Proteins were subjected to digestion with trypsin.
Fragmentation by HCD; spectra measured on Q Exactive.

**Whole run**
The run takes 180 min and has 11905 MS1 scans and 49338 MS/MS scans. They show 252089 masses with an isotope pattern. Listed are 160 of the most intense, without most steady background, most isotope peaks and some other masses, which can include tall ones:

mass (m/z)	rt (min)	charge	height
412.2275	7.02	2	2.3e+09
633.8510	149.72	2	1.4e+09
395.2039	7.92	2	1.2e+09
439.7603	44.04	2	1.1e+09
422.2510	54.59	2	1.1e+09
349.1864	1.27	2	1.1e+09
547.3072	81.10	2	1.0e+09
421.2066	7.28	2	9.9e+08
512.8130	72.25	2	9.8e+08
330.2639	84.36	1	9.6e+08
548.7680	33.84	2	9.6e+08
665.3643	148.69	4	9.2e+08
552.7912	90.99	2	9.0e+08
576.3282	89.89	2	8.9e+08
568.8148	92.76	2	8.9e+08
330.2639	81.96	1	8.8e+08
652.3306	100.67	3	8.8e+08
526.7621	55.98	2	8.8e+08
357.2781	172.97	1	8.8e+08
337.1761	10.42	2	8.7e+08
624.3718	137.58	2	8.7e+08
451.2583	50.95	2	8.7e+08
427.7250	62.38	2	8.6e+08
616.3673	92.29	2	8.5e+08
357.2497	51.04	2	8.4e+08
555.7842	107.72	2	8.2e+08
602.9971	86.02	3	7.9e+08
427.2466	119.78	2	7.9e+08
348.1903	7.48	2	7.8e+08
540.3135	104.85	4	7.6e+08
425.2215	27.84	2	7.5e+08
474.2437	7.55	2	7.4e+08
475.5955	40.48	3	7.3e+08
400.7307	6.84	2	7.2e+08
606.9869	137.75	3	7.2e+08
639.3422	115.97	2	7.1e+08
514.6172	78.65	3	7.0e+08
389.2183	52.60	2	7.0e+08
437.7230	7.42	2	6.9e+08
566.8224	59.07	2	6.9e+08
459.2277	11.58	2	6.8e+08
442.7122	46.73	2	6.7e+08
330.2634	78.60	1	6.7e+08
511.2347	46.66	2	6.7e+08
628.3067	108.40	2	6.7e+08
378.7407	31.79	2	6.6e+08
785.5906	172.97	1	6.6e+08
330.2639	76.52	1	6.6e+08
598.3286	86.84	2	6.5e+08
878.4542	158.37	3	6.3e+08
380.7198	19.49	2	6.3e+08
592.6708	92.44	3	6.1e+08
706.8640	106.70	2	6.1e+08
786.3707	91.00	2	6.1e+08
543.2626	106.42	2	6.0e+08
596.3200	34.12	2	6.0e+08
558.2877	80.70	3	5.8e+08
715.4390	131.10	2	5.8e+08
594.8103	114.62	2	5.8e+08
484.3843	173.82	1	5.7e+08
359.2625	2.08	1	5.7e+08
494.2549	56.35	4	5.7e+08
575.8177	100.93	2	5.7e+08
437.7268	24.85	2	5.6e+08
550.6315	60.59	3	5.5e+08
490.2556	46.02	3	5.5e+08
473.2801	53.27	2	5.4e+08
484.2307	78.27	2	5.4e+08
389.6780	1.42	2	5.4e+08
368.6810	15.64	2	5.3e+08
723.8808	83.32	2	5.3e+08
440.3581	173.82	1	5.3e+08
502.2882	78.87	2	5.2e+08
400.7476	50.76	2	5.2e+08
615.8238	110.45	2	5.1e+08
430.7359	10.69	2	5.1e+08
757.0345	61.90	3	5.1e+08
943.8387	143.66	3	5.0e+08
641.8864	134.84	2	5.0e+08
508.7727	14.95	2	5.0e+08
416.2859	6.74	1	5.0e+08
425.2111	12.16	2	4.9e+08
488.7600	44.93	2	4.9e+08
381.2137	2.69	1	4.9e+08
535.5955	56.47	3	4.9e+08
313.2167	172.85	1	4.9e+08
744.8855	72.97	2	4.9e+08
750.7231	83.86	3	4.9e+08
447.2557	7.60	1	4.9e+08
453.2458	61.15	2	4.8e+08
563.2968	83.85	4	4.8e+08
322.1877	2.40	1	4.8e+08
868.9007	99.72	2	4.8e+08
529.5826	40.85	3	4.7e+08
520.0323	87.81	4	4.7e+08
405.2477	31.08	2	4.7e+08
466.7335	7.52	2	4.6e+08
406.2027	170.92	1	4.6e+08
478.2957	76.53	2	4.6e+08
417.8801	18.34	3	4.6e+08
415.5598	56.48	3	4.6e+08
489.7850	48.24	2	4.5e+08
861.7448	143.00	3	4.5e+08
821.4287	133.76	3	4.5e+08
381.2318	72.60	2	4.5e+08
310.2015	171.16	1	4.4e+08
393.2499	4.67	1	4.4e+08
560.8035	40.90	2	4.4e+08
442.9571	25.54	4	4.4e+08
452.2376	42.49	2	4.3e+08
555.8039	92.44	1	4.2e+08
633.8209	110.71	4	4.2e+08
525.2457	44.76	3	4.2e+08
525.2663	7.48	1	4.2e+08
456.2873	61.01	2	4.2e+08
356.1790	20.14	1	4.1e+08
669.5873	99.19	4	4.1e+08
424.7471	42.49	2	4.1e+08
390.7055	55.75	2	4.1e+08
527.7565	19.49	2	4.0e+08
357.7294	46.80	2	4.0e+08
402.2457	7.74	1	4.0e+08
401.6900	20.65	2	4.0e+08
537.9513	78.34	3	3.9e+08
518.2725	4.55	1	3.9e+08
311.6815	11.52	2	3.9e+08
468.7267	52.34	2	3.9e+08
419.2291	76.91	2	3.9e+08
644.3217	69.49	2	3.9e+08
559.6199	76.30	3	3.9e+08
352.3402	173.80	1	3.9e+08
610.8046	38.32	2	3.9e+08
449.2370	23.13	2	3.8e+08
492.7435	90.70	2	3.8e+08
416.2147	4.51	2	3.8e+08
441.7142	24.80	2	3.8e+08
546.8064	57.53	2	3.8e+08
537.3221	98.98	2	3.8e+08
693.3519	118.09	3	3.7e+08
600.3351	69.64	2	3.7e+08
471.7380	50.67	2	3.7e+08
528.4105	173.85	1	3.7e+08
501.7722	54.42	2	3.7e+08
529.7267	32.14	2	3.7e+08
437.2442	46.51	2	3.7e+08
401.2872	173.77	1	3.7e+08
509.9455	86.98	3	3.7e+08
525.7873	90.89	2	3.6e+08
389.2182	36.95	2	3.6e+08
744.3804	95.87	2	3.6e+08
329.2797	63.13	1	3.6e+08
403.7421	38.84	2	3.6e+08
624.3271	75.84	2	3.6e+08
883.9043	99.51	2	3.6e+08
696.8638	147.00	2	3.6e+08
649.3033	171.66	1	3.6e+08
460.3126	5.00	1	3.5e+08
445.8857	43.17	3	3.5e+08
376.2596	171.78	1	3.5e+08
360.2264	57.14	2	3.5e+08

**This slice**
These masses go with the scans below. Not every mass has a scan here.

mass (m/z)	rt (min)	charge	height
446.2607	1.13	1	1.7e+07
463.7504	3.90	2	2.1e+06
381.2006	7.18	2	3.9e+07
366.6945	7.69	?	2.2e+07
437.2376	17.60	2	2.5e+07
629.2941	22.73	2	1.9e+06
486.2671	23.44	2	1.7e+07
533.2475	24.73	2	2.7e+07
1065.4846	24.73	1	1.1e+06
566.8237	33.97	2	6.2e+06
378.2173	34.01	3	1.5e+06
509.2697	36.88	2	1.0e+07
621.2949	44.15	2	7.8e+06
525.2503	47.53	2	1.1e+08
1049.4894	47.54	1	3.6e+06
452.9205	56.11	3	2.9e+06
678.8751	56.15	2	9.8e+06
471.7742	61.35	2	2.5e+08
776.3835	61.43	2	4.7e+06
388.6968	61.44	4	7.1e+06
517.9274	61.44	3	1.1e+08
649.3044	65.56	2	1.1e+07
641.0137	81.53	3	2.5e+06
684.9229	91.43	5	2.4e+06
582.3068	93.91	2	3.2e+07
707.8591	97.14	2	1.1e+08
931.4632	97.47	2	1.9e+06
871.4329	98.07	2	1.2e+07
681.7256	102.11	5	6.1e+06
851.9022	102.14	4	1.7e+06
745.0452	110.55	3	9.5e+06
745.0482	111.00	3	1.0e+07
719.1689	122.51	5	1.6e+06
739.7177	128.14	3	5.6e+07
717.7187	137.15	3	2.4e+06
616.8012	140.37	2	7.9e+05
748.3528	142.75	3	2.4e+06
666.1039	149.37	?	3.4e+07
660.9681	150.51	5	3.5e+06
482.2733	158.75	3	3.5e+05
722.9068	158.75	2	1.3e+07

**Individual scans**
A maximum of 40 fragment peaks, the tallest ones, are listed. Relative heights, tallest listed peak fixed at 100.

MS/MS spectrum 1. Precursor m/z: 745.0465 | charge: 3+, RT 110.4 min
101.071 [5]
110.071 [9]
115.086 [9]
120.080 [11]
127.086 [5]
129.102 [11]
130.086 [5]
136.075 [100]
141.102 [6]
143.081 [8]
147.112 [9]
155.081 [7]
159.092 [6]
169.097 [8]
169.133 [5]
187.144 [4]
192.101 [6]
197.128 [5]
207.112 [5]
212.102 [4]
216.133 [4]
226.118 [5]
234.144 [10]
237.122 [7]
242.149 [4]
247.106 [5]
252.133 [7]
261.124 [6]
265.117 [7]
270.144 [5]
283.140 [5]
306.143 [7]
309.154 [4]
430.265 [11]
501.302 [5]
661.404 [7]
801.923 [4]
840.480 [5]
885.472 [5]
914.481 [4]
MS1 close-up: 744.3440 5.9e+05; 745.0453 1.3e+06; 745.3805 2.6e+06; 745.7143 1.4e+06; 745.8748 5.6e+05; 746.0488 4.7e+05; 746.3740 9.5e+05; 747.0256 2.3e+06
Labelled peaks:
mz,ion
147.11,y1
234.14,y2
430.27,y4
501.30,y5
885.47,y16^2+
143.08,b2
306.14,b3
129.10,y1-H2O
130.09,y1-NH3
216.13,y2-H2O
242.15,y5-H2O^2+
115.09,a2
127.09,GP-CO internal
141.10,PA-CO internal
155.08,GP internal
169.10,PA internal
169.13,PV-CO internal
197.13,PV internal
226.12,GPA internal
237.12,YT-CO internal
247.11,YT-H2O internal
252.13,PAT-H2O internal
265.12,YT internal
270.14,PAT internal
101.07,imm Q
110.07,imm H
120.08,imm F
136.08,imm Y
Best match: AAYTGPATLQLFDHVM(ox)APVSK
Estimated probability: 90%

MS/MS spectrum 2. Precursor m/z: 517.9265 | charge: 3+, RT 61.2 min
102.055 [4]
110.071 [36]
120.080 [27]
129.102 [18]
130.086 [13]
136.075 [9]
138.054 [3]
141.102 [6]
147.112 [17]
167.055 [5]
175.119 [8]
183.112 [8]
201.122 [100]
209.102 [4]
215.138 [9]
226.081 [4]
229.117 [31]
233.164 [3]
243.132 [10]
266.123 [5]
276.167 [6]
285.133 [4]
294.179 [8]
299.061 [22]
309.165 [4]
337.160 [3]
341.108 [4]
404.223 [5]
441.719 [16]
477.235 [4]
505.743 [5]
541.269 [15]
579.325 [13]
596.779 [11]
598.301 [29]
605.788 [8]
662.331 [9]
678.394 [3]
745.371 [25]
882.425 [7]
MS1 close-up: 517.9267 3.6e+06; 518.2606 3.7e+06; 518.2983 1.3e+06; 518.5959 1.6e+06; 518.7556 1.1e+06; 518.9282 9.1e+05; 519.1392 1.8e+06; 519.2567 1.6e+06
Labelled peaks:
mz,ion
175.12,y1
276.17,y2
404.22,y3
598.30,y5
745.37,y6
882.43,y7
441.72,y7^2+
477.24,y8^2+
505.74,y9^2+
541.27,y10^2+
605.79,y11^2+
662.33,y12^2+
229.12,b2
596.78,y11-H2O^2+
201.12,a2
209.10,AH internal
215.14,LE-CO internal
243.13,LE internal
266.12,HQ internal
285.13,HF internal
337.16,AGAH internal
102.06,imm E
110.07,imm H
120.08,imm F
Best match: DLLEAGAHFGHQTR
Estimated probability: 99%

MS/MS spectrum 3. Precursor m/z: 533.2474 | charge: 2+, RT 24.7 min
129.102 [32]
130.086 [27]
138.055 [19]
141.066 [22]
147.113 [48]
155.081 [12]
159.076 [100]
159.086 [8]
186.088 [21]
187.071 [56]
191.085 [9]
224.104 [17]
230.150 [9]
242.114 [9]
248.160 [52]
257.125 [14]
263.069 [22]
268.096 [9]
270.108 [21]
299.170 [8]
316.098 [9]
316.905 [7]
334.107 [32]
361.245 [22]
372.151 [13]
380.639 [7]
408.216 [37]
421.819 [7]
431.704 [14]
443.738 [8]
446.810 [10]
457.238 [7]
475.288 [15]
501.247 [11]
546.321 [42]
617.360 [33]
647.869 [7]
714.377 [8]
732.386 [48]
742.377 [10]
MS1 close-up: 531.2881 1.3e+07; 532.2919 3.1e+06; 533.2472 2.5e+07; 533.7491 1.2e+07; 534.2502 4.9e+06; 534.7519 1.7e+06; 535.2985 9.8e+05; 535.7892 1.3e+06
Labelled peaks:
mz,ion
147.11,y1
248.16,y2
361.25,y3
475.29,y4
546.32,y5
617.36,y6
732.39,y7
187.07,b2
334.11,b3
129.10,y1-H2O
130.09,y1-NH3
230.15,y2-H2O
714.38,y7-H2O
431.70,y8-NH3^2+
270.11,b3-CH4SO
316.10,b3-H2O
159.08,a2
501.25,prec-CH4SO^2+
186.09,AN internal
257.13,AAN internal
263.07,M(ox)D internal
299.17,ANL internal
372.15,DAAN internal
Best match: DAM(ox)DAANLTK
Estimated probability: 99%

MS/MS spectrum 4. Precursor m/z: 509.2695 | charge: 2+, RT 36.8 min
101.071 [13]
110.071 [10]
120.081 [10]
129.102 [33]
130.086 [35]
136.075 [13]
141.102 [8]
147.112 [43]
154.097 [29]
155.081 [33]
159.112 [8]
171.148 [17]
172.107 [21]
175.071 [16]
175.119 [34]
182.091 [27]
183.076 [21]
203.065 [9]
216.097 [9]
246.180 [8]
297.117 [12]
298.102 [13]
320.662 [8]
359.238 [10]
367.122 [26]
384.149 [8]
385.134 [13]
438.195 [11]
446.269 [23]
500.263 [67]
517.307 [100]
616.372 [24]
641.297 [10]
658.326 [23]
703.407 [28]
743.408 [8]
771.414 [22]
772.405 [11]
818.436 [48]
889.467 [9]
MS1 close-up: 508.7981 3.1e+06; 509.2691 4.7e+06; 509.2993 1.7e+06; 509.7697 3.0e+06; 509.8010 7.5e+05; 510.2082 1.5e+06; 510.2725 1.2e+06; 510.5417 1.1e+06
Labelled peaks:
mz,ion
175.12,y1
359.24,y3
446.27,y4
517.31,y5
616.37,y6
703.41,y7
818.44,y8
889.47,y9
182.09,b2-H2O
183.08,b2-NH3
297.12,b3-H2O
298.10,b3-NH3
384.15,b4-H2O
385.13,b4-NH3
101.07,a1
172.11,a2
500.26,prec-H2O^2+
175.07,DS-CO internal
203.07,DS internal
Best match: QADSVASALR
Estimated probability: 99%

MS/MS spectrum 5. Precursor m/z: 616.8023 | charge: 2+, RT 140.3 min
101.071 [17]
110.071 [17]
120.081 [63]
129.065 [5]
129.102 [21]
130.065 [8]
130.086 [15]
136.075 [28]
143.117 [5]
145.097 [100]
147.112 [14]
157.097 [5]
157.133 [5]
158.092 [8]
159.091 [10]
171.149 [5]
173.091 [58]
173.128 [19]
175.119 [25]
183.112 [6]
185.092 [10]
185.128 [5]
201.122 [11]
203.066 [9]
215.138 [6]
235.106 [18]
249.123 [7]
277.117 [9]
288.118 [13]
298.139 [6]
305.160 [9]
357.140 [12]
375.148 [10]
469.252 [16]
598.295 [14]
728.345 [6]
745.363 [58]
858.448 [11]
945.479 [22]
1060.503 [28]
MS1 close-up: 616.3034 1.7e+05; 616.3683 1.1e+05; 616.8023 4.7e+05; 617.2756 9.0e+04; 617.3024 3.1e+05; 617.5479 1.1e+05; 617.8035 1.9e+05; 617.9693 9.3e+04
Labelled peaks:
mz,ion
175.12,y1
469.25,y3
598.30,y4
745.36,y5
858.45,y6
945.48,y7
1060.50,y8
173.09,b2
288.12,b3
375.15,b4
158.09,y1-NH3
305.16,y2-NH3
357.14,b4-H2O
145.10,a2
173.13,SI-CO internal
183.11,SI-H2O internal
201.12,SI internal
203.07,DS internal
249.12,FE-CO internal
277.12,FE internal
120.08,imm F
Best match: TADSIFEFFR
Estimated probability: 99%

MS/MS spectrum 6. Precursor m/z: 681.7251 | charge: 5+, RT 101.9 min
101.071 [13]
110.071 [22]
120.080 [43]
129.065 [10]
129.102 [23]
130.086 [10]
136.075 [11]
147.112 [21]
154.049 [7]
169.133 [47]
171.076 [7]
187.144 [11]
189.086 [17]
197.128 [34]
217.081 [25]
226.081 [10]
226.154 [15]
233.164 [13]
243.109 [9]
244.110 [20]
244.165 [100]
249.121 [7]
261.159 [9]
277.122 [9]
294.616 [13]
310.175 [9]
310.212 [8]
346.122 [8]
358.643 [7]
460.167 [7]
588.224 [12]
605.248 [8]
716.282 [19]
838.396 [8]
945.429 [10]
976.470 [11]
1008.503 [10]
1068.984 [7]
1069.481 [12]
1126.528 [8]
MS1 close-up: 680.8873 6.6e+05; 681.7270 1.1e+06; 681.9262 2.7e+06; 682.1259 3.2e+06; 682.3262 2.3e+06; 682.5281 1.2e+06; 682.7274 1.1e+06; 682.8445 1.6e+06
Labelled peaks:
mz,ion
147.11,y1
244.17,y2
976.47,y9
945.43,y17^2+
217.08,b2
346.12,b3
460.17,b4
588.22,b5
716.28,b6
129.10,y1-H2O
130.09,y1-NH3
226.15,y2-H2O
189.09,a2
169.13,PV-CO internal
197.13,PV internal
233.16,IF-CO internal
243.11,NQ internal
261.16,IF internal
310.21,PVI internal
101.07,imm Q
110.07,imm H
120.08,imm F
Best match: SEENQQPVIFETIATHC(cam)GHHIGTMTLNDPK
Estimated probability: 90%

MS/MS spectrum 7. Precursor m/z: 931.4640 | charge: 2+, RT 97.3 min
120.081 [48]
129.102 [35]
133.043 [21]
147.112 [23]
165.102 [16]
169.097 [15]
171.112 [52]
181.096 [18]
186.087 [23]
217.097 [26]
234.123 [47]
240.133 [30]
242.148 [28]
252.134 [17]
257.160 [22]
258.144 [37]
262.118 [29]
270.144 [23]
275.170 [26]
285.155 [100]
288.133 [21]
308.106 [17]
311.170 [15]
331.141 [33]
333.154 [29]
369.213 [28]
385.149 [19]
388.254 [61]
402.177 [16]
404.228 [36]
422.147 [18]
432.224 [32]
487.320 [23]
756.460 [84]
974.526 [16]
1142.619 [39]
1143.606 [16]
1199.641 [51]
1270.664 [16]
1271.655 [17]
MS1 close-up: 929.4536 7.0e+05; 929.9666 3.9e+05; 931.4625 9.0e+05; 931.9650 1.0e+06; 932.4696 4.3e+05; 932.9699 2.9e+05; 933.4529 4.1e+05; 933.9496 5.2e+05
Labelled peaks:
mz,ion
147.11,y1
275.17,y2
388.25,y3
487.32,y4
756.46,y7
974.53,y9
1142.62,y11
1199.64,y12
1270.66,y13
171.11,b2
285.16,b3
432.22,b4
129.10,y1-H2O
258.14,y2-NH3
257.16,a3
404.23,a4
169.10,PA internal
186.09,AN internal
234.12,NF-CO internal
242.15,LQ internal
252.13,PTA-H2O internal
262.12,NF internal
270.14,PTA internal
308.11,FC(cam) internal
333.15,ANF internal
369.21,PTAV internal
422.15,NFC(cam) internal
120.08,imm F
133.04,imm C(cam)
Best match: VANFC(cam)AGPASMPTAVLQK
Estimated probability: 99%

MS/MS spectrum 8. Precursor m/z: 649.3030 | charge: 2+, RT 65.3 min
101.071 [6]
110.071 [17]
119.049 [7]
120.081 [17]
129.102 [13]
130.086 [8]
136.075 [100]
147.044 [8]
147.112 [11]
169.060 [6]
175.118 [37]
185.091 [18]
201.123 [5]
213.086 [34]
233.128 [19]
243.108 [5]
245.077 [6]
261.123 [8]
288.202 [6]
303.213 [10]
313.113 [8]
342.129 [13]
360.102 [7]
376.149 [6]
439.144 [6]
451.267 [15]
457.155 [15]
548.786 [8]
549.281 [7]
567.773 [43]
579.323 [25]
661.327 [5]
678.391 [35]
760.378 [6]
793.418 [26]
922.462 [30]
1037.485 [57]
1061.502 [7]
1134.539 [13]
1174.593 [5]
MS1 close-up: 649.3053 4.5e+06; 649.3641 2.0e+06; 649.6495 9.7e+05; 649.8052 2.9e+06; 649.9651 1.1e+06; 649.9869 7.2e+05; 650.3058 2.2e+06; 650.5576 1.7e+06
Labelled peaks:
mz,ion
175.12,y1
288.20,y2
451.27,y3
579.32,y4
678.39,y5
793.42,y6
922.46,y7
1037.49,y8
1134.54,y9
567.77,y9^2+
261.12,b2
376.15,b3
233.13,a2
185.09,PD-CO internal
213.09,PD internal
245.08,DE internal
342.13,PDE internal
360.10,DED internal
457.16,PDED internal
101.07,imm Q
136.08,imm Y
Best match: YPDEDVQYIR
Estimated probability: 99%

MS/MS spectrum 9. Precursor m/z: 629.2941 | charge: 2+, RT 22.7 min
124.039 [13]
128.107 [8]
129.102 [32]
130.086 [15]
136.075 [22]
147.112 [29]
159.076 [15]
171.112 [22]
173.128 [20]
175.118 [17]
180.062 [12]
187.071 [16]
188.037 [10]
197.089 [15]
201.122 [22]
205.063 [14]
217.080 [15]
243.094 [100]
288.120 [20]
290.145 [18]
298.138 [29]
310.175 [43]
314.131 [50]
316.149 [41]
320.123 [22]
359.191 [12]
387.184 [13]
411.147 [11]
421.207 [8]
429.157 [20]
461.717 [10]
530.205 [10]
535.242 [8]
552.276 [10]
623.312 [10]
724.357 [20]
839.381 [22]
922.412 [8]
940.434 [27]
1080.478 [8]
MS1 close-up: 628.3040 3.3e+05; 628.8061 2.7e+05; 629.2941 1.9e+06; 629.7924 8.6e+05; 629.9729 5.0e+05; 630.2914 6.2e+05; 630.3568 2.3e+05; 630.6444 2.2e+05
Labelled peaks:
mz,ion
147.11,y1
310.18,y2
552.28,y4
623.31,y5
724.36,y6
839.38,y7
940.43,y8
171.11,b2
129.10,y1-H2O
130.09,y1-NH3
421.21,y3-NH3
461.72,y8-H2O^2+
288.12,DTA internal
136.08,imm Y
Best match: LGM(ox)TDTANQYK
Estimated probability: 99%

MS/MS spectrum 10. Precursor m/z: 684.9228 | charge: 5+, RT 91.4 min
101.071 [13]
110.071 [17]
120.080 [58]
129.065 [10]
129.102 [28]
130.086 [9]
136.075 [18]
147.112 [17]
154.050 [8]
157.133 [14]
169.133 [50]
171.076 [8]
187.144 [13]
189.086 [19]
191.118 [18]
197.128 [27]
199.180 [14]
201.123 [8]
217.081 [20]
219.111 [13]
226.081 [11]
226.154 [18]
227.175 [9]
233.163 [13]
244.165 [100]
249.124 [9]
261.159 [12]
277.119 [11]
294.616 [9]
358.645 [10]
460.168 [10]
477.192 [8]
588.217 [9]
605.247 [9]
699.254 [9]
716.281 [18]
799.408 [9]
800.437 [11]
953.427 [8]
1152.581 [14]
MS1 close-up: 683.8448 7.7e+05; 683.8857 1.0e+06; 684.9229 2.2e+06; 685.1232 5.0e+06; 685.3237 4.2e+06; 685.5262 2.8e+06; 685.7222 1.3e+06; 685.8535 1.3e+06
Against scan 6, the neutral mass is about 15.99 Da heavier. Recurring here: scan 6's b2, b4, b6, y1 and y2. Moved by the same mass, divided by the ion's charge: that scan's y17^2+ to 953.43.
Labelled peaks:
mz,ion
147.11,y1
244.17,y2
953.43,y17^2+
217.08,b2
460.17,b4
716.28,b6
129.10,y1-H2O
130.09,y1-NH3
226.15,y2-H2O
699.25,b6-NH3
189.09,a2
169.13,PV-CO internal
197.13,PV internal
233.16,IF-CO internal
249.12,FE-CO internal
261.16,IF internal
277.12,FE internal
101.07,imm Q
110.07,imm H
120.08,imm F
Best match: SEENQQPVIFETIATHC(cam)GHHIGTM(ox)TLNDPK
Estimated probability: 60%
Not ruled out: something unlisted, probability 40%

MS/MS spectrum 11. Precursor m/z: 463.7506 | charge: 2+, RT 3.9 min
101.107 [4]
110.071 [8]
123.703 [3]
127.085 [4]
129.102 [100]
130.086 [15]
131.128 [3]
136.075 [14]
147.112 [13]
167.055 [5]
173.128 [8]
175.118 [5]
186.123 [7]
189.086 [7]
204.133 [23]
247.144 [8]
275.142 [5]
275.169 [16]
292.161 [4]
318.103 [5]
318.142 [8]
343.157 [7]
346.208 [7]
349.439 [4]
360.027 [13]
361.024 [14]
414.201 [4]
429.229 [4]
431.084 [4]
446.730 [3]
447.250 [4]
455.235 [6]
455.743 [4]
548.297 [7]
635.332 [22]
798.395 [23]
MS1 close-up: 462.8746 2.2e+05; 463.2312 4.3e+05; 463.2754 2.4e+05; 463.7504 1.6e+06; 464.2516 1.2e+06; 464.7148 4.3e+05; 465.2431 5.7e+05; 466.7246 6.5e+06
Labelled peaks:
mz,ion
147.11,y1
548.30,y5
635.33,y6
798.40,y7
292.16,b2
129.10,y1-H2O
130.09,y1-NH3
101.11,a1
455.24,prec-NH3^2+
136.08,imm Y
Best match: KYSSKADK
Estimated probability: 85%
Not ruled out: something unlisted, probability 15%

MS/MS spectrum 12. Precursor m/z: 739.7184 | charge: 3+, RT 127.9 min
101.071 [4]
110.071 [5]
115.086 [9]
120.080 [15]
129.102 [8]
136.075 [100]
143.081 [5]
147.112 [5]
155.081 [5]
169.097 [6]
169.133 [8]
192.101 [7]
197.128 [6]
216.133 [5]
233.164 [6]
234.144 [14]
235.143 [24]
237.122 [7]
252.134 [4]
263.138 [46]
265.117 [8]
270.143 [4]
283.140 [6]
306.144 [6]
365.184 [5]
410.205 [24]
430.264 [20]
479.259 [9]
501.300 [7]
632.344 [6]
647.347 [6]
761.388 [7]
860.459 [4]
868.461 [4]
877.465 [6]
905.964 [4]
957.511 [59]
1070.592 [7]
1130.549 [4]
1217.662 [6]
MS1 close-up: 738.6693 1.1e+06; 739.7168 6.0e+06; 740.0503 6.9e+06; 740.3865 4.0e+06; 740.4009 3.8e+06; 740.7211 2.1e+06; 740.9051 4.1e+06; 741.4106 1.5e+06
Relative to scan 1, the neutral mass is about 15.98 Da lighter. The peaks in common include that scan's b2, b3, y1, y2, y4 and y5. Moved by the same mass, divided by the ion's charge: scan 1's y16^2+ to 877.47.
Labelled peaks:
mz,ion
147.11,y1
234.14,y2
430.26,y4
501.30,y5
632.34,y6
868.46,y8
1130.55,y10
877.47,y16^2+
143.08,b2
306.14,b3
129.10,y1-H2O
216.13,y2-H2O
115.09,a2
155.08,GP internal
169.10,PA internal
169.13,PV-CO internal
197.13,PV internal
237.12,YT-CO internal
252.13,PAT-H2O internal
265.12,YT internal
270.14,PAT internal
101.07,imm Q
110.07,imm H
120.08,imm F
136.08,imm Y
Best match: AAYTGPATLQLFDHVMAPVSK
Estimated probability: 99%

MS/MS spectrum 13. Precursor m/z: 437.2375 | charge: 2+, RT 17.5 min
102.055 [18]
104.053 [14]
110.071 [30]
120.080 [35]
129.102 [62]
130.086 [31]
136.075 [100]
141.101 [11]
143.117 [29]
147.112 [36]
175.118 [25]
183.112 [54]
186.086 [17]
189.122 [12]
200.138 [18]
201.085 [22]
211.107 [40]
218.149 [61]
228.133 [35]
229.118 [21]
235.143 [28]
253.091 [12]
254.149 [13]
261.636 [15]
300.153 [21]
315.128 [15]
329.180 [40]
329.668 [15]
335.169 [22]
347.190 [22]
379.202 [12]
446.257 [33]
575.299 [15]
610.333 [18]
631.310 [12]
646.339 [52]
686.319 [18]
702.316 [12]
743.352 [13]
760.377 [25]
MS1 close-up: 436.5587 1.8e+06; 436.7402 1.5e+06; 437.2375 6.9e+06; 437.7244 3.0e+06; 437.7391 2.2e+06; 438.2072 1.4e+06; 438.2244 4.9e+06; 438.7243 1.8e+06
Labelled peaks:
mz,ion
147.11,y1
218.15,y2
347.19,y3
446.26,y4
575.30,y5
646.34,y6
760.38,y7
228.13,b2
129.10,y1-H2O
130.09,y1-NH3
329.18,y3-H2O
743.35,y7-NH3
211.11,b2-NH3
200.14,a2
300.15,AEV internal
315.13,NAE internal
102.06,imm E
Best match: LNAEVEAK
Estimated probability: 99%

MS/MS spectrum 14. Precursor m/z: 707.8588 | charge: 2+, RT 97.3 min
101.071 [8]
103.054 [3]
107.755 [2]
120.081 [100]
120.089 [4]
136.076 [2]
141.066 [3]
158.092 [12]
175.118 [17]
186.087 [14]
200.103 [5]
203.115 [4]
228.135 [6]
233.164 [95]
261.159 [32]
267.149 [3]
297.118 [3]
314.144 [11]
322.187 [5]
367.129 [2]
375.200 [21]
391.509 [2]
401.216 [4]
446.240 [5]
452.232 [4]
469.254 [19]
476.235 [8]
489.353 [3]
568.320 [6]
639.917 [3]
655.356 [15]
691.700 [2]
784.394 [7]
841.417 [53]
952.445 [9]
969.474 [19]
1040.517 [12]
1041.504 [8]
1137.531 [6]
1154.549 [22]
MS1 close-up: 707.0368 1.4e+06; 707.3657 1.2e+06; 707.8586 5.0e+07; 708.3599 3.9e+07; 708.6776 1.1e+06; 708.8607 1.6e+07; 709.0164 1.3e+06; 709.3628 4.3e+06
Labelled peaks:
mz,ion
175.12,y1
322.19,y2
469.25,y3
568.32,y4
655.36,y5
784.39,y6
841.42,y7
969.47,y8
1040.52,y9
1154.55,y10
261.16,b2
375.20,b3
446.24,b4
158.09,y1-NH3
452.23,y3-NH3
952.45,y8-NH3
476.24,y8-H2O^2+
1137.53,y10-NH3
233.16,a2
186.09,NA internal
200.10,AQ internal
228.14,IN internal
314.14,NAQ internal
101.07,imm Q
120.08,imm F
Best match: FINAQGESVFFR
Estimated probability: 99%

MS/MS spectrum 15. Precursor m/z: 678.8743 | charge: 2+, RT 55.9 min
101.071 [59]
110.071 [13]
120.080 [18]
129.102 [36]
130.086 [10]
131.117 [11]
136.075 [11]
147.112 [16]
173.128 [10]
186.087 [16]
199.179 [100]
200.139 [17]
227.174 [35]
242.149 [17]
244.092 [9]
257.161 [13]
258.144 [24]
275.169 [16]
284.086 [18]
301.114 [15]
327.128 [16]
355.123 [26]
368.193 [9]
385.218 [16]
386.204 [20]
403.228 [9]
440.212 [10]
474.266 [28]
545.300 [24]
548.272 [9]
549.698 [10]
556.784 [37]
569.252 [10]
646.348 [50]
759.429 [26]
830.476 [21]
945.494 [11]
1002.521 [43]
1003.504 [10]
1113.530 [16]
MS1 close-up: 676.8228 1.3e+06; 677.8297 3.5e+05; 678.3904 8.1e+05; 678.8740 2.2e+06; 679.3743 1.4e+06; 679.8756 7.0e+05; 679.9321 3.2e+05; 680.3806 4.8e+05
Labelled peaks:
mz,ion
147.11,y1
275.17,y2
403.23,y3
474.27,y4
545.30,y5
646.35,y6
759.43,y7
830.48,y8
945.49,y9
1002.52,y10
227.17,b2
129.10,y1-H2O
130.09,y1-NH3
257.16,y2-H2O
258.14,y2-NH3
385.22,y3-H2O
386.20,y3-NH3
556.78,y11-H2O^2+
199.18,a2
186.09,QG internal
242.15,LQ internal
244.09,GDA internal
301.11,QGD internal
101.07,imm Q
Best match: LLQGDALTAAQQK
Estimated probability: 99%

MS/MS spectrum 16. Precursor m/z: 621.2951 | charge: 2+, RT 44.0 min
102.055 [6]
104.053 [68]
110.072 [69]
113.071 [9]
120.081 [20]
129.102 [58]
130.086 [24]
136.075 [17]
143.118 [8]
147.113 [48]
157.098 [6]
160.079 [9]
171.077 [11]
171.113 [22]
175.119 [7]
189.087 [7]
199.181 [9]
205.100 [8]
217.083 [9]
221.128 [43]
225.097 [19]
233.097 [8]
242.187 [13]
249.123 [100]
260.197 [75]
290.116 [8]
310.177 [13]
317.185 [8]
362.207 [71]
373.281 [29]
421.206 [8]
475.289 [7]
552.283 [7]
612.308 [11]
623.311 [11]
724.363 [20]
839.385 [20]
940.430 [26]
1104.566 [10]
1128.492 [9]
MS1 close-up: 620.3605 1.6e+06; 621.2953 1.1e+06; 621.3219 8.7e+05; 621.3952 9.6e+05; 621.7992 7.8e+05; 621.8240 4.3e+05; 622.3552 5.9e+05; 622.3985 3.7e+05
Against scan 9, this peptide measures about 16.00 Da lighter. Recurring here: scan 9's b2, y1, y2, y4, y5, y6, y7 and y8.
Labelled peaks:
mz,ion
147.11,y1
310.18,y2
552.28,y4
623.31,y5
724.36,y6
839.39,y7
940.43,y8
1128.49,y10
171.11,b2
129.10,y1-H2O
130.09,y1-NH3
421.21,y3-NH3
143.12,a2
290.12,GMT internal
104.05,imm M
136.08,imm Y
Best match: LGMTDTANQYK
Estimated probability: 99%

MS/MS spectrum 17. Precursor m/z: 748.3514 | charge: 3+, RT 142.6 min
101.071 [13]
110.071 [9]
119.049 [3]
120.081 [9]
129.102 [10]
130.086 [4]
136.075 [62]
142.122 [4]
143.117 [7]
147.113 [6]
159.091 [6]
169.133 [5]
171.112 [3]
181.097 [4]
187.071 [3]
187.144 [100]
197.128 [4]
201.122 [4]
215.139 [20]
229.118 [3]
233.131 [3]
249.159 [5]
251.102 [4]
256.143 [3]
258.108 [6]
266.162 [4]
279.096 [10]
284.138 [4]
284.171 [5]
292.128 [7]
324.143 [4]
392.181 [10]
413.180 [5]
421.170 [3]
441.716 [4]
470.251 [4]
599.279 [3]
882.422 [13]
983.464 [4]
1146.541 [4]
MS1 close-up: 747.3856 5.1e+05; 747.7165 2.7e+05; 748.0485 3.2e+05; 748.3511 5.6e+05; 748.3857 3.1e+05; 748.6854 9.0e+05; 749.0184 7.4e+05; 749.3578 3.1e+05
Labelled peaks:
mz,ion
147.11,y1
284.17,y2
470.25,y3
882.42,y6
441.72,y6^2+
983.46,y7
1146.54,y8
215.14,b2
129.10,y1-H2O
130.09,y1-NH3
266.16,y2-H2O
197.13,b2-H2O
187.14,a2
201.12,DL-CO internal
229.12,DL internal
251.10,YD-CO internal
256.14,PW-CO internal
258.11,QE internal
279.10,YD internal
284.14,PW internal
292.13,YQ internal
324.14,WH internal
392.18,LYD internal
413.18,PWE internal
421.17,YQE internal
101.07,imm Q
110.07,imm H
136.08,imm Y
159.09,imm W
Best match: TLYDLYQEAYTPWEWHK
Estimated probability: 90%

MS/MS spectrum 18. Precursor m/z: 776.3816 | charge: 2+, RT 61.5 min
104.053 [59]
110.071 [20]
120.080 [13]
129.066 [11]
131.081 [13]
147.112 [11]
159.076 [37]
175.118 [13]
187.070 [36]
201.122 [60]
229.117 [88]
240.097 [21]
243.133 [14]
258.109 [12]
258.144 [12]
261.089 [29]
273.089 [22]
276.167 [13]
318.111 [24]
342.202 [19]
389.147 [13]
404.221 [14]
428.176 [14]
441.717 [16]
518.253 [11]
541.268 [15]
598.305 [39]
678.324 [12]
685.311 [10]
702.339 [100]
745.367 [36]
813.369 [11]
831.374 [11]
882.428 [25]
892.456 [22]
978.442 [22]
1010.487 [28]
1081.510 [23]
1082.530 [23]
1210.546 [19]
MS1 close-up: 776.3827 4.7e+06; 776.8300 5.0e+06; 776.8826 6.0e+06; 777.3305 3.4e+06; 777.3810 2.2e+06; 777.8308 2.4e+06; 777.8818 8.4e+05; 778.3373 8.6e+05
The same neutral mass as scan 2, in a different charge state and at about the same time. Recurring here: scan 2's y1, y2, y3, y5, y6, y7, y7^2+ and y10^2+.
Labelled peaks:
mz,ion
175.12,y1
276.17,y2
404.22,y3
598.31,y5
745.37,y6
882.43,y7
441.72,y7^2+
1010.49,y9
1081.51,y10
541.27,y10^2+
229.12,b2
342.20,b3
201.12,a2
129.07,AG internal
240.10,EAG-H2O internal
243.13,LE internal
258.11,EAG internal
110.07,imm H
120.08,imm F
Best match: DLLEAGAHFGHQTR
Estimated probability: 99%

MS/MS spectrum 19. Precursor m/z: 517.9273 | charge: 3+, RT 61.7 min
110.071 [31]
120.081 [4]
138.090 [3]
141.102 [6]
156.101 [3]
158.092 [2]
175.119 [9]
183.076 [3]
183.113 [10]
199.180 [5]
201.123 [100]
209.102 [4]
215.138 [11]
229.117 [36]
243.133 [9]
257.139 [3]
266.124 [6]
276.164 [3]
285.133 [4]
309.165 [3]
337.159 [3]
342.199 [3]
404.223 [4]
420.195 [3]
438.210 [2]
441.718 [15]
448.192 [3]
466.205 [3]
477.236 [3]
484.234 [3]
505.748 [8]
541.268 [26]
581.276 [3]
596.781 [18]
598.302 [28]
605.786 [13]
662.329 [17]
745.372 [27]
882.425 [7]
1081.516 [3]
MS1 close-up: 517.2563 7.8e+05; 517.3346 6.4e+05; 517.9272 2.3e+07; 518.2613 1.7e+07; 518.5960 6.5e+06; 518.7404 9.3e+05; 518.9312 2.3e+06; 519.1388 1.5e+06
Same precursor as scan 2. The peaks in common include scan 2's y6, y7, y7^2+, y8^2+, y9^2+, y10^2+, y11^2+ and y12^2+.
Labelled peaks:
mz,ion
175.12,y1
276.16,y2
404.22,y3
598.30,y5
745.37,y6
882.43,y7
441.72,y7^2+
477.24,y8^2+
505.75,y9^2+
1081.52,y10
541.27,y10^2+
605.79,y11^2+
662.33,y12^2+
229.12,b2
342.20,b3
158.09,y1-NH3
581.28,y5-NH3
596.78,y11-H2O^2+
201.12,a2
209.10,AH internal
215.14,LE-CO internal
243.13,LE internal
257.14,HF-CO internal
266.12,HQ internal
285.13,HF internal
337.16,AGAH internal
110.07,imm H
120.08,imm F
Best match: DLLEAGAHFGHQTR
Estimated probability: 99%

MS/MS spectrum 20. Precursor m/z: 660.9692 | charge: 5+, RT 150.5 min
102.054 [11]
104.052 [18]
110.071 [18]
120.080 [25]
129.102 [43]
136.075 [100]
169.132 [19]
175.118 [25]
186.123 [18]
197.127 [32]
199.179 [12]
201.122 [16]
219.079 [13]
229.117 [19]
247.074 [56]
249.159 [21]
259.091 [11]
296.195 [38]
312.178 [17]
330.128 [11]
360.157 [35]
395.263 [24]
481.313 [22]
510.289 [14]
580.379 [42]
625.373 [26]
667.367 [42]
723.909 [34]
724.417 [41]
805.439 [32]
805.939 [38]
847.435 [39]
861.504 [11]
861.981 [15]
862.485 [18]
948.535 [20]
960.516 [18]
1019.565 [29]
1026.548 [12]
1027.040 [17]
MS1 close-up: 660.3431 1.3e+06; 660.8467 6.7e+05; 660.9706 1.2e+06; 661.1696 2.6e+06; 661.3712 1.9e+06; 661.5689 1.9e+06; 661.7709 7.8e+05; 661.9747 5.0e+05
Labelled peaks:
mz,ion
175.12,y1
312.18,y2
625.37,y5
861.50,y7
948.54,y8
1019.57,y9
510.29,y9^2+
667.37,y12^2+
723.91,y13^2+
805.44,y14^2+
861.98,y15^2+
1026.55,y18^2+
186.12,b2
481.31,b5
580.38,b6
169.13,PV-CO internal
197.13,PV internal
201.12,LS internal
229.12,VE internal
259.09,EE internal
296.20,PVV internal
330.13,EEA internal
395.26,PVVV internal
102.05,imm E
110.07,imm H
136.08,imm Y
724.42,y13^2+ 13C
805.94,y14^2+ 13C
862.49,y15^2+ 13C
Best match: GKPVVVIGGGNTAVEEALYLSNIASHVTLVHR
Estimated probability: 90%

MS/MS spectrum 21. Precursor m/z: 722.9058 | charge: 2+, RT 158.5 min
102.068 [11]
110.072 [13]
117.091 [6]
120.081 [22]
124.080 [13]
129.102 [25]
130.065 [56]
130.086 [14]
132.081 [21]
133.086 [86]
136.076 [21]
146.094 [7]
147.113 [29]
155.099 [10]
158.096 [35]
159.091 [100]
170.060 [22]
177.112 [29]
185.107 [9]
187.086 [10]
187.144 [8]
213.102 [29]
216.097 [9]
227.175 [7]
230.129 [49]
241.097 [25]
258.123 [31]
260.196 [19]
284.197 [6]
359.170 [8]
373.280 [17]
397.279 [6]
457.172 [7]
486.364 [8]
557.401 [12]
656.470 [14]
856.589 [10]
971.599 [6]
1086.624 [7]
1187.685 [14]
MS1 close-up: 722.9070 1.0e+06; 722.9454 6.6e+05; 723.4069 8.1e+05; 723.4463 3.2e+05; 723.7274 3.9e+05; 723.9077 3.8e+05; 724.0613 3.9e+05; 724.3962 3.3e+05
Labelled peaks:
mz,ion
147.11,y1
260.20,y2
373.28,y3
486.36,y4
557.40,y5
656.47,y6
856.59,y8
1187.69,y11
258.12,b2
359.17,b3
129.10,y1-H2O
130.09,y1-NH3
230.13,a2
227.18,IL internal
284.20,IVA internal
397.28,IVAI internal
159.09,imm W
Best match: WATDDSIVAILLK
Estimated probability: 99%

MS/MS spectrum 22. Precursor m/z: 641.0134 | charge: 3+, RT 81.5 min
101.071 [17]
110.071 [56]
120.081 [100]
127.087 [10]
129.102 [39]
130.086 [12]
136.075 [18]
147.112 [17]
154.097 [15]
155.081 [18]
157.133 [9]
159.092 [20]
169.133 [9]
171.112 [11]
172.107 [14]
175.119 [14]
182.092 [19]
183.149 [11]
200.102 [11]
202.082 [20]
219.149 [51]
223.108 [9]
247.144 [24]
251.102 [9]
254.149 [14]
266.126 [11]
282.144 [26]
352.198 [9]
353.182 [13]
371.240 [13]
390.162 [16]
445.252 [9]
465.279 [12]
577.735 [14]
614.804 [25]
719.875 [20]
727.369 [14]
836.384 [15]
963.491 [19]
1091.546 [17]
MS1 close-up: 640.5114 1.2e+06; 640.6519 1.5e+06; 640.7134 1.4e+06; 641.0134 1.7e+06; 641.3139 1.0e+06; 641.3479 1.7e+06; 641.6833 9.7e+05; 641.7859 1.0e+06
Labelled peaks:
mz,ion
175.12,y1
371.24,y3
963.49,y8
1091.55,y9
614.80,y10^2+
719.88,y12^2+
200.10,b2
182.09,b2-H2O
282.14,b3-NH3
352.20,b4-H2O
353.18,b4-NH3
465.28,b5-H2O
101.07,a1
172.11,a2
171.11,AV internal
266.13,HQ internal
110.07,imm H
120.08,imm F
Best match: QAVALPIHQSEQTFPVR
Estimated probability: 90%

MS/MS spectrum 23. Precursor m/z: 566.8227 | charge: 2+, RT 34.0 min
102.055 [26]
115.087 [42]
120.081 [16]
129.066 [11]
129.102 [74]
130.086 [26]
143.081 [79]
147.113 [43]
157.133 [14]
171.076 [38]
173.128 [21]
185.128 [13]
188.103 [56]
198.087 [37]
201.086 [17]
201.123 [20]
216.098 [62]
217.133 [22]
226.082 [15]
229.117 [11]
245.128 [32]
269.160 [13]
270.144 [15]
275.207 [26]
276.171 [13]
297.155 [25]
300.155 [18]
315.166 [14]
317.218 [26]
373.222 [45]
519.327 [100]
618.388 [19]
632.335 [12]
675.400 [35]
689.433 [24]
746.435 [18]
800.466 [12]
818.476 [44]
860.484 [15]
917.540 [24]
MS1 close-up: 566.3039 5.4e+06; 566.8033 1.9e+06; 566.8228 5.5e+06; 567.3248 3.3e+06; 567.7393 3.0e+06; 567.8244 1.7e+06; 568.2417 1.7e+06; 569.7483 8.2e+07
Labelled peaks:
mz,ion
147.11,y1
275.21,y2
519.33,y4
689.43,y6
818.48,y7
917.54,y8
216.10,b2
315.17,b3
129.10,y1-H2O
130.09,y1-NH3
800.47,y7-H2O
198.09,b2-H2O
297.16,b3-H2O
188.10,a2
173.13,TV-CO internal
201.09,EA internal
201.12,TV internal
217.13,PF-CO internal
229.12,VE internal
245.13,PF internal
276.17,FK internal
300.16,VEA internal
373.22,PFK internal
102.06,imm E
120.08,imm F
Best match: NTVEAVPFKK
Estimated probability: 99%

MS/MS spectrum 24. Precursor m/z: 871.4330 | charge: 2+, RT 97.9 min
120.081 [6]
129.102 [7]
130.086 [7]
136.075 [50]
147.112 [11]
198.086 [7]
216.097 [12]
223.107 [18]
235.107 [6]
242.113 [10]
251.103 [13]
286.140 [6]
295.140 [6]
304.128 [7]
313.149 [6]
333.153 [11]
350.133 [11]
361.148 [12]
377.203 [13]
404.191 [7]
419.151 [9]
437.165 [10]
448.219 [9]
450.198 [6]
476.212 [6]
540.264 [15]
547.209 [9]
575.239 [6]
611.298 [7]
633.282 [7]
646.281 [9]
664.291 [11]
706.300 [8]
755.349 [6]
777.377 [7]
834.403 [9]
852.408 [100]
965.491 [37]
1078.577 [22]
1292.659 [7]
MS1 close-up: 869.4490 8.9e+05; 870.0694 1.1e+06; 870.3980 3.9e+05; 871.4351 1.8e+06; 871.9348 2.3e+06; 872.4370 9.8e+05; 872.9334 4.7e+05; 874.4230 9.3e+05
Labelled peaks: -
Best match: no peptide assigned

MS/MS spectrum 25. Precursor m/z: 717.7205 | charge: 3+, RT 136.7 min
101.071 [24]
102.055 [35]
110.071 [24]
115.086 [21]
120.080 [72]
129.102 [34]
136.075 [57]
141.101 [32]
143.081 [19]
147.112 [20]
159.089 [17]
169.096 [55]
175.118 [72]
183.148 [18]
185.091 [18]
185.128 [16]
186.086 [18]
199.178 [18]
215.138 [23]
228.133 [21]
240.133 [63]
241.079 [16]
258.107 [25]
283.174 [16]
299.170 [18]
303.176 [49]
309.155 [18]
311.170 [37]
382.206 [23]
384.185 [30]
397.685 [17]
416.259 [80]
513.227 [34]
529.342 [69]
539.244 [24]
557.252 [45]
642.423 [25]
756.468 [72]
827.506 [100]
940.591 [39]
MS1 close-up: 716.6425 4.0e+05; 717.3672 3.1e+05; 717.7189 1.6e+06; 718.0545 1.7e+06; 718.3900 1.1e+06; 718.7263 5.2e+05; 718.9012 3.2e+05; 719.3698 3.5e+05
Labelled peaks: -
Best match: not identified

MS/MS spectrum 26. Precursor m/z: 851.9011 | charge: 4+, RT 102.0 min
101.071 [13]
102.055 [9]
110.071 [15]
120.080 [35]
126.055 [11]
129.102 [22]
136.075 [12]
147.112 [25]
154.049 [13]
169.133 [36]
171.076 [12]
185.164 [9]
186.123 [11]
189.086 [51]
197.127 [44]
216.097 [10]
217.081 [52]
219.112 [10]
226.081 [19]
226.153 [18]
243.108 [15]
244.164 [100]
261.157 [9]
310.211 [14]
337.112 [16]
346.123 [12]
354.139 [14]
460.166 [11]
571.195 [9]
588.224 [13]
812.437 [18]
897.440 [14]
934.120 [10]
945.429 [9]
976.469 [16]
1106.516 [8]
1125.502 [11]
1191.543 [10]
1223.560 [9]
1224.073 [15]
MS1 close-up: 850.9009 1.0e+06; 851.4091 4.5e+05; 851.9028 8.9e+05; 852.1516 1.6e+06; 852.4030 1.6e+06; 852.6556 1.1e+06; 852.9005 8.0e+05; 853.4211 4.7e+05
The same neutral mass as scan 6, in a different charge state and at about the same time. The peaks in common include scan 6's b2, b3, b4, b5, y1, y2, y9 and y17^2+.
Labelled peaks:
mz,ion
147.11,y1
244.16,y2
976.47,y9
945.43,y17^2+
1106.52,y29^3+
217.08,b2
346.12,b3
460.17,b4
588.22,b5
129.10,y1-H2O
226.15,y2-H2O
571.20,b5-NH3
189.09,a2
169.13,PV-CO internal
197.13,PV internal
243.11,NQ internal
261.16,IF internal
310.21,PVI internal
101.07,imm Q
102.06,imm E
110.07,imm H
120.08,imm F
Best match: SEENQQPVIFETIATHC(cam)GHHIGTMTLNDPK
Estimated probability: 90%

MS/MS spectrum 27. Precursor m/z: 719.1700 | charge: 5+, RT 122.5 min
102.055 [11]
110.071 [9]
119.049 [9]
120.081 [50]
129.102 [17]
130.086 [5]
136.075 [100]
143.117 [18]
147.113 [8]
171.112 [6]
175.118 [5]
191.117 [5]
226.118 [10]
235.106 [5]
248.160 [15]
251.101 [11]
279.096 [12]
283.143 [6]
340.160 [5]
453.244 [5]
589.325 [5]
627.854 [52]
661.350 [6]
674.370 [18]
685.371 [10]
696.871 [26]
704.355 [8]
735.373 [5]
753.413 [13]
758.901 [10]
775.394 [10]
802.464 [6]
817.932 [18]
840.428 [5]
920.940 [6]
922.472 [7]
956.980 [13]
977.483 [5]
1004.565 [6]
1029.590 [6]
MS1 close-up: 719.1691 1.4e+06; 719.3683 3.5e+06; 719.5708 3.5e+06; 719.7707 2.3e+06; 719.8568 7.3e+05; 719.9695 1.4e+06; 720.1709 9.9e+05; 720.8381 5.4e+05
Labelled peaks:
mz,ion
147.11,y1
248.16,y2
674.37,y6
802.46,y7
1029.59,y9
627.85,y11^2+
685.37,y12^2+
758.90,y13^2+
840.43,y14^2+
171.11,b2
735.37,b7
1004.57,b9
661.35,b12^2+
696.87,b13^2+
753.41,b14^2+
817.93,b15^2+
956.98,b17^2+
129.10,y1-H2O
130.09,y1-NH3
143.12,a2
226.12,PQ internal
235.11,YA internal
251.10,YD-CO internal
279.10,YD internal
340.16,PQN internal
453.24,PQNL internal
102.06,imm E
110.07,imm H
120.08,imm F
136.08,imm Y
Best match: GLENAHILRPGYAIEYDYFDPQNLKPSLETK
Estimated probability: 99%

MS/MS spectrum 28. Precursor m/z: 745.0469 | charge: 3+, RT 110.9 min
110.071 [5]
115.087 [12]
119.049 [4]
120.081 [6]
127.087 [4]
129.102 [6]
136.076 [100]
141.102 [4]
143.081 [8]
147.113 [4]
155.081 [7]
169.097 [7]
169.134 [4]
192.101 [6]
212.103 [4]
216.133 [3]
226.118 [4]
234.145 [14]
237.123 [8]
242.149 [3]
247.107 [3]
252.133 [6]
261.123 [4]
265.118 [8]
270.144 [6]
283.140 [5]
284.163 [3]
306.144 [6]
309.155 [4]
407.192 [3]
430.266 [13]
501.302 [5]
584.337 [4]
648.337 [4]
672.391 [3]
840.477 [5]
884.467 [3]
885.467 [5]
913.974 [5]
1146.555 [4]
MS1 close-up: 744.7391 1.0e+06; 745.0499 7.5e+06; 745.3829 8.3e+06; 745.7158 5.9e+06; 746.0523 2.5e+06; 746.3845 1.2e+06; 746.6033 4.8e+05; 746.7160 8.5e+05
The same precursor as scan 1. Recurring here: that scan's b2, b3, y1, y2, y4, y5 and y16^2+.
Labelled peaks:
mz,ion
147.11,y1
234.15,y2
430.27,y4
501.30,y5
648.34,y6
884.47,y8
1146.56,y10
885.47,y16^2+
913.97,y17^2+
143.08,b2
306.14,b3
407.19,b4
129.10,y1-H2O
216.13,y2-H2O
242.15,y5-H2O^2+
584.34,y6-CH4SO
115.09,a2
127.09,GP-CO internal
141.10,PA-CO internal
155.08,GP internal
169.10,PA internal
226.12,GPA internal
237.12,YT-CO internal
247.11,YT-H2O internal
252.13,PAT-H2O internal
265.12,YT internal
270.14,PAT internal
284.16,PVS internal
110.07,imm H
120.08,imm F
136.08,imm Y
Best match: AAYTGPATLQLFDHVM(ox)APVSK
Estimated probability: 99%

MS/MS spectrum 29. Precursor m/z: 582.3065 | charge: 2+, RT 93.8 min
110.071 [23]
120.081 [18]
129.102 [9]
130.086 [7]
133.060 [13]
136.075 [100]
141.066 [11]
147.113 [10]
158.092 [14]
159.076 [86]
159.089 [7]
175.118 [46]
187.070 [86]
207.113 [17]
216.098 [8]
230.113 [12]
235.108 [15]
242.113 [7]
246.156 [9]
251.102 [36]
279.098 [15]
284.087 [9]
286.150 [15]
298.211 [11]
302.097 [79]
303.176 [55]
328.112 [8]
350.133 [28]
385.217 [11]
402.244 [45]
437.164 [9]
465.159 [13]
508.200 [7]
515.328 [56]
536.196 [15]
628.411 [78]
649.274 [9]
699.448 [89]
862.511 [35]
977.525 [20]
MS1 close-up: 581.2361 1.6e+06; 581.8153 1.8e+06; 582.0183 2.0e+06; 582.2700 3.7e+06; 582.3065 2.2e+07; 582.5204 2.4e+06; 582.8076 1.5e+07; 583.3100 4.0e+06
Labelled peaks:
mz,ion
175.12,y1
246.16,y2
303.18,y3
402.24,y4
515.33,y5
628.41,y6
699.45,y7
862.51,y8
187.07,b2
302.10,b3
465.16,b4
536.20,b5
649.27,b6
158.09,y1-NH3
286.15,y3-NH3
385.22,y4-NH3
284.09,b3-H2O
159.08,a2
437.16,a4
508.20,a5
207.11,YA-CO internal
235.11,YA internal
251.10,DY-CO internal
279.10,DY internal
298.21,ALL internal
350.13,ADY internal
136.08,imm Y
Best match: DADYALLVGAR
Estimated probability: 99%

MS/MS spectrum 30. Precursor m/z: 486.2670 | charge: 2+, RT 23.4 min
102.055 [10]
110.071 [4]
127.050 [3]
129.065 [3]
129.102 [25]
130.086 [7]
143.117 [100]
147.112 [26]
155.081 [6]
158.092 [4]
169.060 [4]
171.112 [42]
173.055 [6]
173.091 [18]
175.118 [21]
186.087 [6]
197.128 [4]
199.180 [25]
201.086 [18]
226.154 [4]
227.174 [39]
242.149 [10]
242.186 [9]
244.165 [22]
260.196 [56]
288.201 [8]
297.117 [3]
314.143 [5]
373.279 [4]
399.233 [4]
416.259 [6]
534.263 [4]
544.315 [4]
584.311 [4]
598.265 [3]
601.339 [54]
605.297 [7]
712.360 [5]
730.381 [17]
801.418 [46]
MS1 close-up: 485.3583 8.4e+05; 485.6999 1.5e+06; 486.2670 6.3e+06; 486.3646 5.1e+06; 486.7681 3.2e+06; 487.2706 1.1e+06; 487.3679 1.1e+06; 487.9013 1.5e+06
Labelled peaks:
mz,ion
175.12,y1
288.20,y2
416.26,y3
544.32,y4
601.34,y5
730.38,y6
801.42,y7
171.11,b2
242.15,b3
158.09,y1-NH3
399.23,y3-NH3
584.31,y5-NH3
143.12,a2
173.09,AE-CO internal
186.09,GQ internal
201.09,AE internal
314.14,GQQ internal
102.06,imm E
Best match: GIAEGQQIR
Estimated probability: 99%

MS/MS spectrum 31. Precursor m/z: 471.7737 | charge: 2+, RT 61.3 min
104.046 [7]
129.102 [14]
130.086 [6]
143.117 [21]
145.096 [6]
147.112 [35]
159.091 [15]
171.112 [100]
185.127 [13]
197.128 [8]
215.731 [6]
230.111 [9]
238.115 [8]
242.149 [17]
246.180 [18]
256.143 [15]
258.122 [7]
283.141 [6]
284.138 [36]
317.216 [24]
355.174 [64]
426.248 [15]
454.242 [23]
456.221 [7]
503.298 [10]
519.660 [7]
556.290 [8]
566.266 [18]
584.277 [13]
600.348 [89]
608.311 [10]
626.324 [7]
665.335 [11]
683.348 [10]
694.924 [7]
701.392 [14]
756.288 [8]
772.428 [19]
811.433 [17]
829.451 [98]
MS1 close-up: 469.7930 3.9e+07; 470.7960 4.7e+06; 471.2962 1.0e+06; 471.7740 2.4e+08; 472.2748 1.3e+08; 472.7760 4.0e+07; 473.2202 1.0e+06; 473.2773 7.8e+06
Labelled peaks:
mz,ion
147.11,y1
246.18,y2
317.22,y3
503.30,y4
600.35,y5
701.39,y6
772.43,y7
829.45,y8
171.11,b2
242.15,b3
626.32,b6
129.10,y1-H2O
130.09,y1-NH3
811.43,y8-H2O
608.31,b6-H2O
143.12,a2
230.11,GAT internal
256.14,PW-CO internal
258.12,WA internal
284.14,PW internal
355.17,PWA internal
454.24,PWAV internal
456.22,ATPW internal
159.09,imm W
Best match: IGATPWAVK
Estimated probability: 99%

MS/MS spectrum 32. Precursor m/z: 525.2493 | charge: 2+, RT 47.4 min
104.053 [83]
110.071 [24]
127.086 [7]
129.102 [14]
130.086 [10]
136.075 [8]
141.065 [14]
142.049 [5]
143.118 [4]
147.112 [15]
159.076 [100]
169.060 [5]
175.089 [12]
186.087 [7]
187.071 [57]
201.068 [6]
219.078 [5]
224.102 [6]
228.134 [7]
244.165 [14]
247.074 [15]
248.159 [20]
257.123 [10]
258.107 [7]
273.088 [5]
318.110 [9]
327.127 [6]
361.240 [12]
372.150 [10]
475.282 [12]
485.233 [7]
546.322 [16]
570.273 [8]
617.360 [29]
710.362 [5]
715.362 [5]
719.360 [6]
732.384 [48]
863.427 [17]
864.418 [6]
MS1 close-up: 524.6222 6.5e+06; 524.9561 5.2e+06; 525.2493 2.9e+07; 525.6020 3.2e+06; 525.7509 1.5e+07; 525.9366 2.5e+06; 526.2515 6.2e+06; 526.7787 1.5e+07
Compared with scan 3, the neutral mass is about 16.00 Da lighter. Recurring here: that scan's b2, y1, y2, y3, y4, y5, y6 and y7. Shifted by that mass: that scan's b3 to 318.11.
Labelled peaks:
mz,ion
147.11,y1
248.16,y2
361.24,y3
475.28,y4
546.32,y5
617.36,y6
732.38,y7
863.43,y8
187.07,b2
318.11,b3
129.10,y1-H2O
130.09,y1-NH3
715.36,y7-NH3
169.06,b2-H2O
159.08,a2
186.09,AN internal
219.08,MD-CO internal
228.13,NL internal
247.07,MD internal
257.12,AAN internal
258.11,DAA internal
372.15,DAAN internal
104.05,imm M
Best match: DAMDAANLTK
Estimated probability: 99%

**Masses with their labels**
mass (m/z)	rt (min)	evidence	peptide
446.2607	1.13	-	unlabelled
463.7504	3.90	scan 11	KYSSKADK
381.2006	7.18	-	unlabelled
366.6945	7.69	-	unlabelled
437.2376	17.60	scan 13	LNAEVEAK
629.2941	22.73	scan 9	LGM(ox)TDTANQYK
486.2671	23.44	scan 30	GIAEGQQIR
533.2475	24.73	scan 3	DAM(ox)DAANLTK
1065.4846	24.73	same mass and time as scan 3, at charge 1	DAM(ox)DAANLTK
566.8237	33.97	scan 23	NTVEAVPFKK
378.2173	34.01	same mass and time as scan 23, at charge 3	NTVEAVPFKK
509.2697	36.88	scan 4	QADSVASALR
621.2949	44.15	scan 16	LGMTDTANQYK
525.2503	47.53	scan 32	DAMDAANLTK
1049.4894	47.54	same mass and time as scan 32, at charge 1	DAMDAANLTK
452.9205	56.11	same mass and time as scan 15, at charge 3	LLQGDALTAAQQK
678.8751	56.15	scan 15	LLQGDALTAAQQK
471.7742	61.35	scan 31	IGATPWAVK
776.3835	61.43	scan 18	DLLEAGAHFGHQTR
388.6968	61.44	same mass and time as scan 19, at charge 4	DLLEAGAHFGHQTR
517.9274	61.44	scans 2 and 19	DLLEAGAHFGHQTR
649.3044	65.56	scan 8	YPDEDVQYIR
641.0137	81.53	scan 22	QAVALPIHQSEQTFPVR
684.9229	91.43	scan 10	SEENQQPVIFETIATHC(cam)GHHIGTM(ox)TLNDPK (uncertain)
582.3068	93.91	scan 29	DADYALLVGAR
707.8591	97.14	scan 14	FINAQGESVFFR
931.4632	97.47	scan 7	VANFC(cam)AGPASMPTAVLQK
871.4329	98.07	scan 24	unlabelled
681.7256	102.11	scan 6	SEENQQPVIFETIATHC(cam)GHHIGTMTLNDPK
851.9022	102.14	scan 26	SEENQQPVIFETIATHC(cam)GHHIGTMTLNDPK
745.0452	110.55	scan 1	AAYTGPATLQLFDHVM(ox)APVSK
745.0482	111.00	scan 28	AAYTGPATLQLFDHVM(ox)APVSK
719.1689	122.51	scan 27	GLENAHILRPGYAIEYDYFDPQNLKPSLETK
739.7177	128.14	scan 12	AAYTGPATLQLFDHVMAPVSK
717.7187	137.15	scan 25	unlabelled
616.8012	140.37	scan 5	TADSIFEFFR
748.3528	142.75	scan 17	TLYDLYQEAYTPWEWHK
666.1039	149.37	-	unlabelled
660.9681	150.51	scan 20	GKPVVVIGGGNTAVEEALYLSNIASHVTLVHR
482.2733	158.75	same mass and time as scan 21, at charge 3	WATDDSIVAILLK
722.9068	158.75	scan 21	WATDDSIVAILLK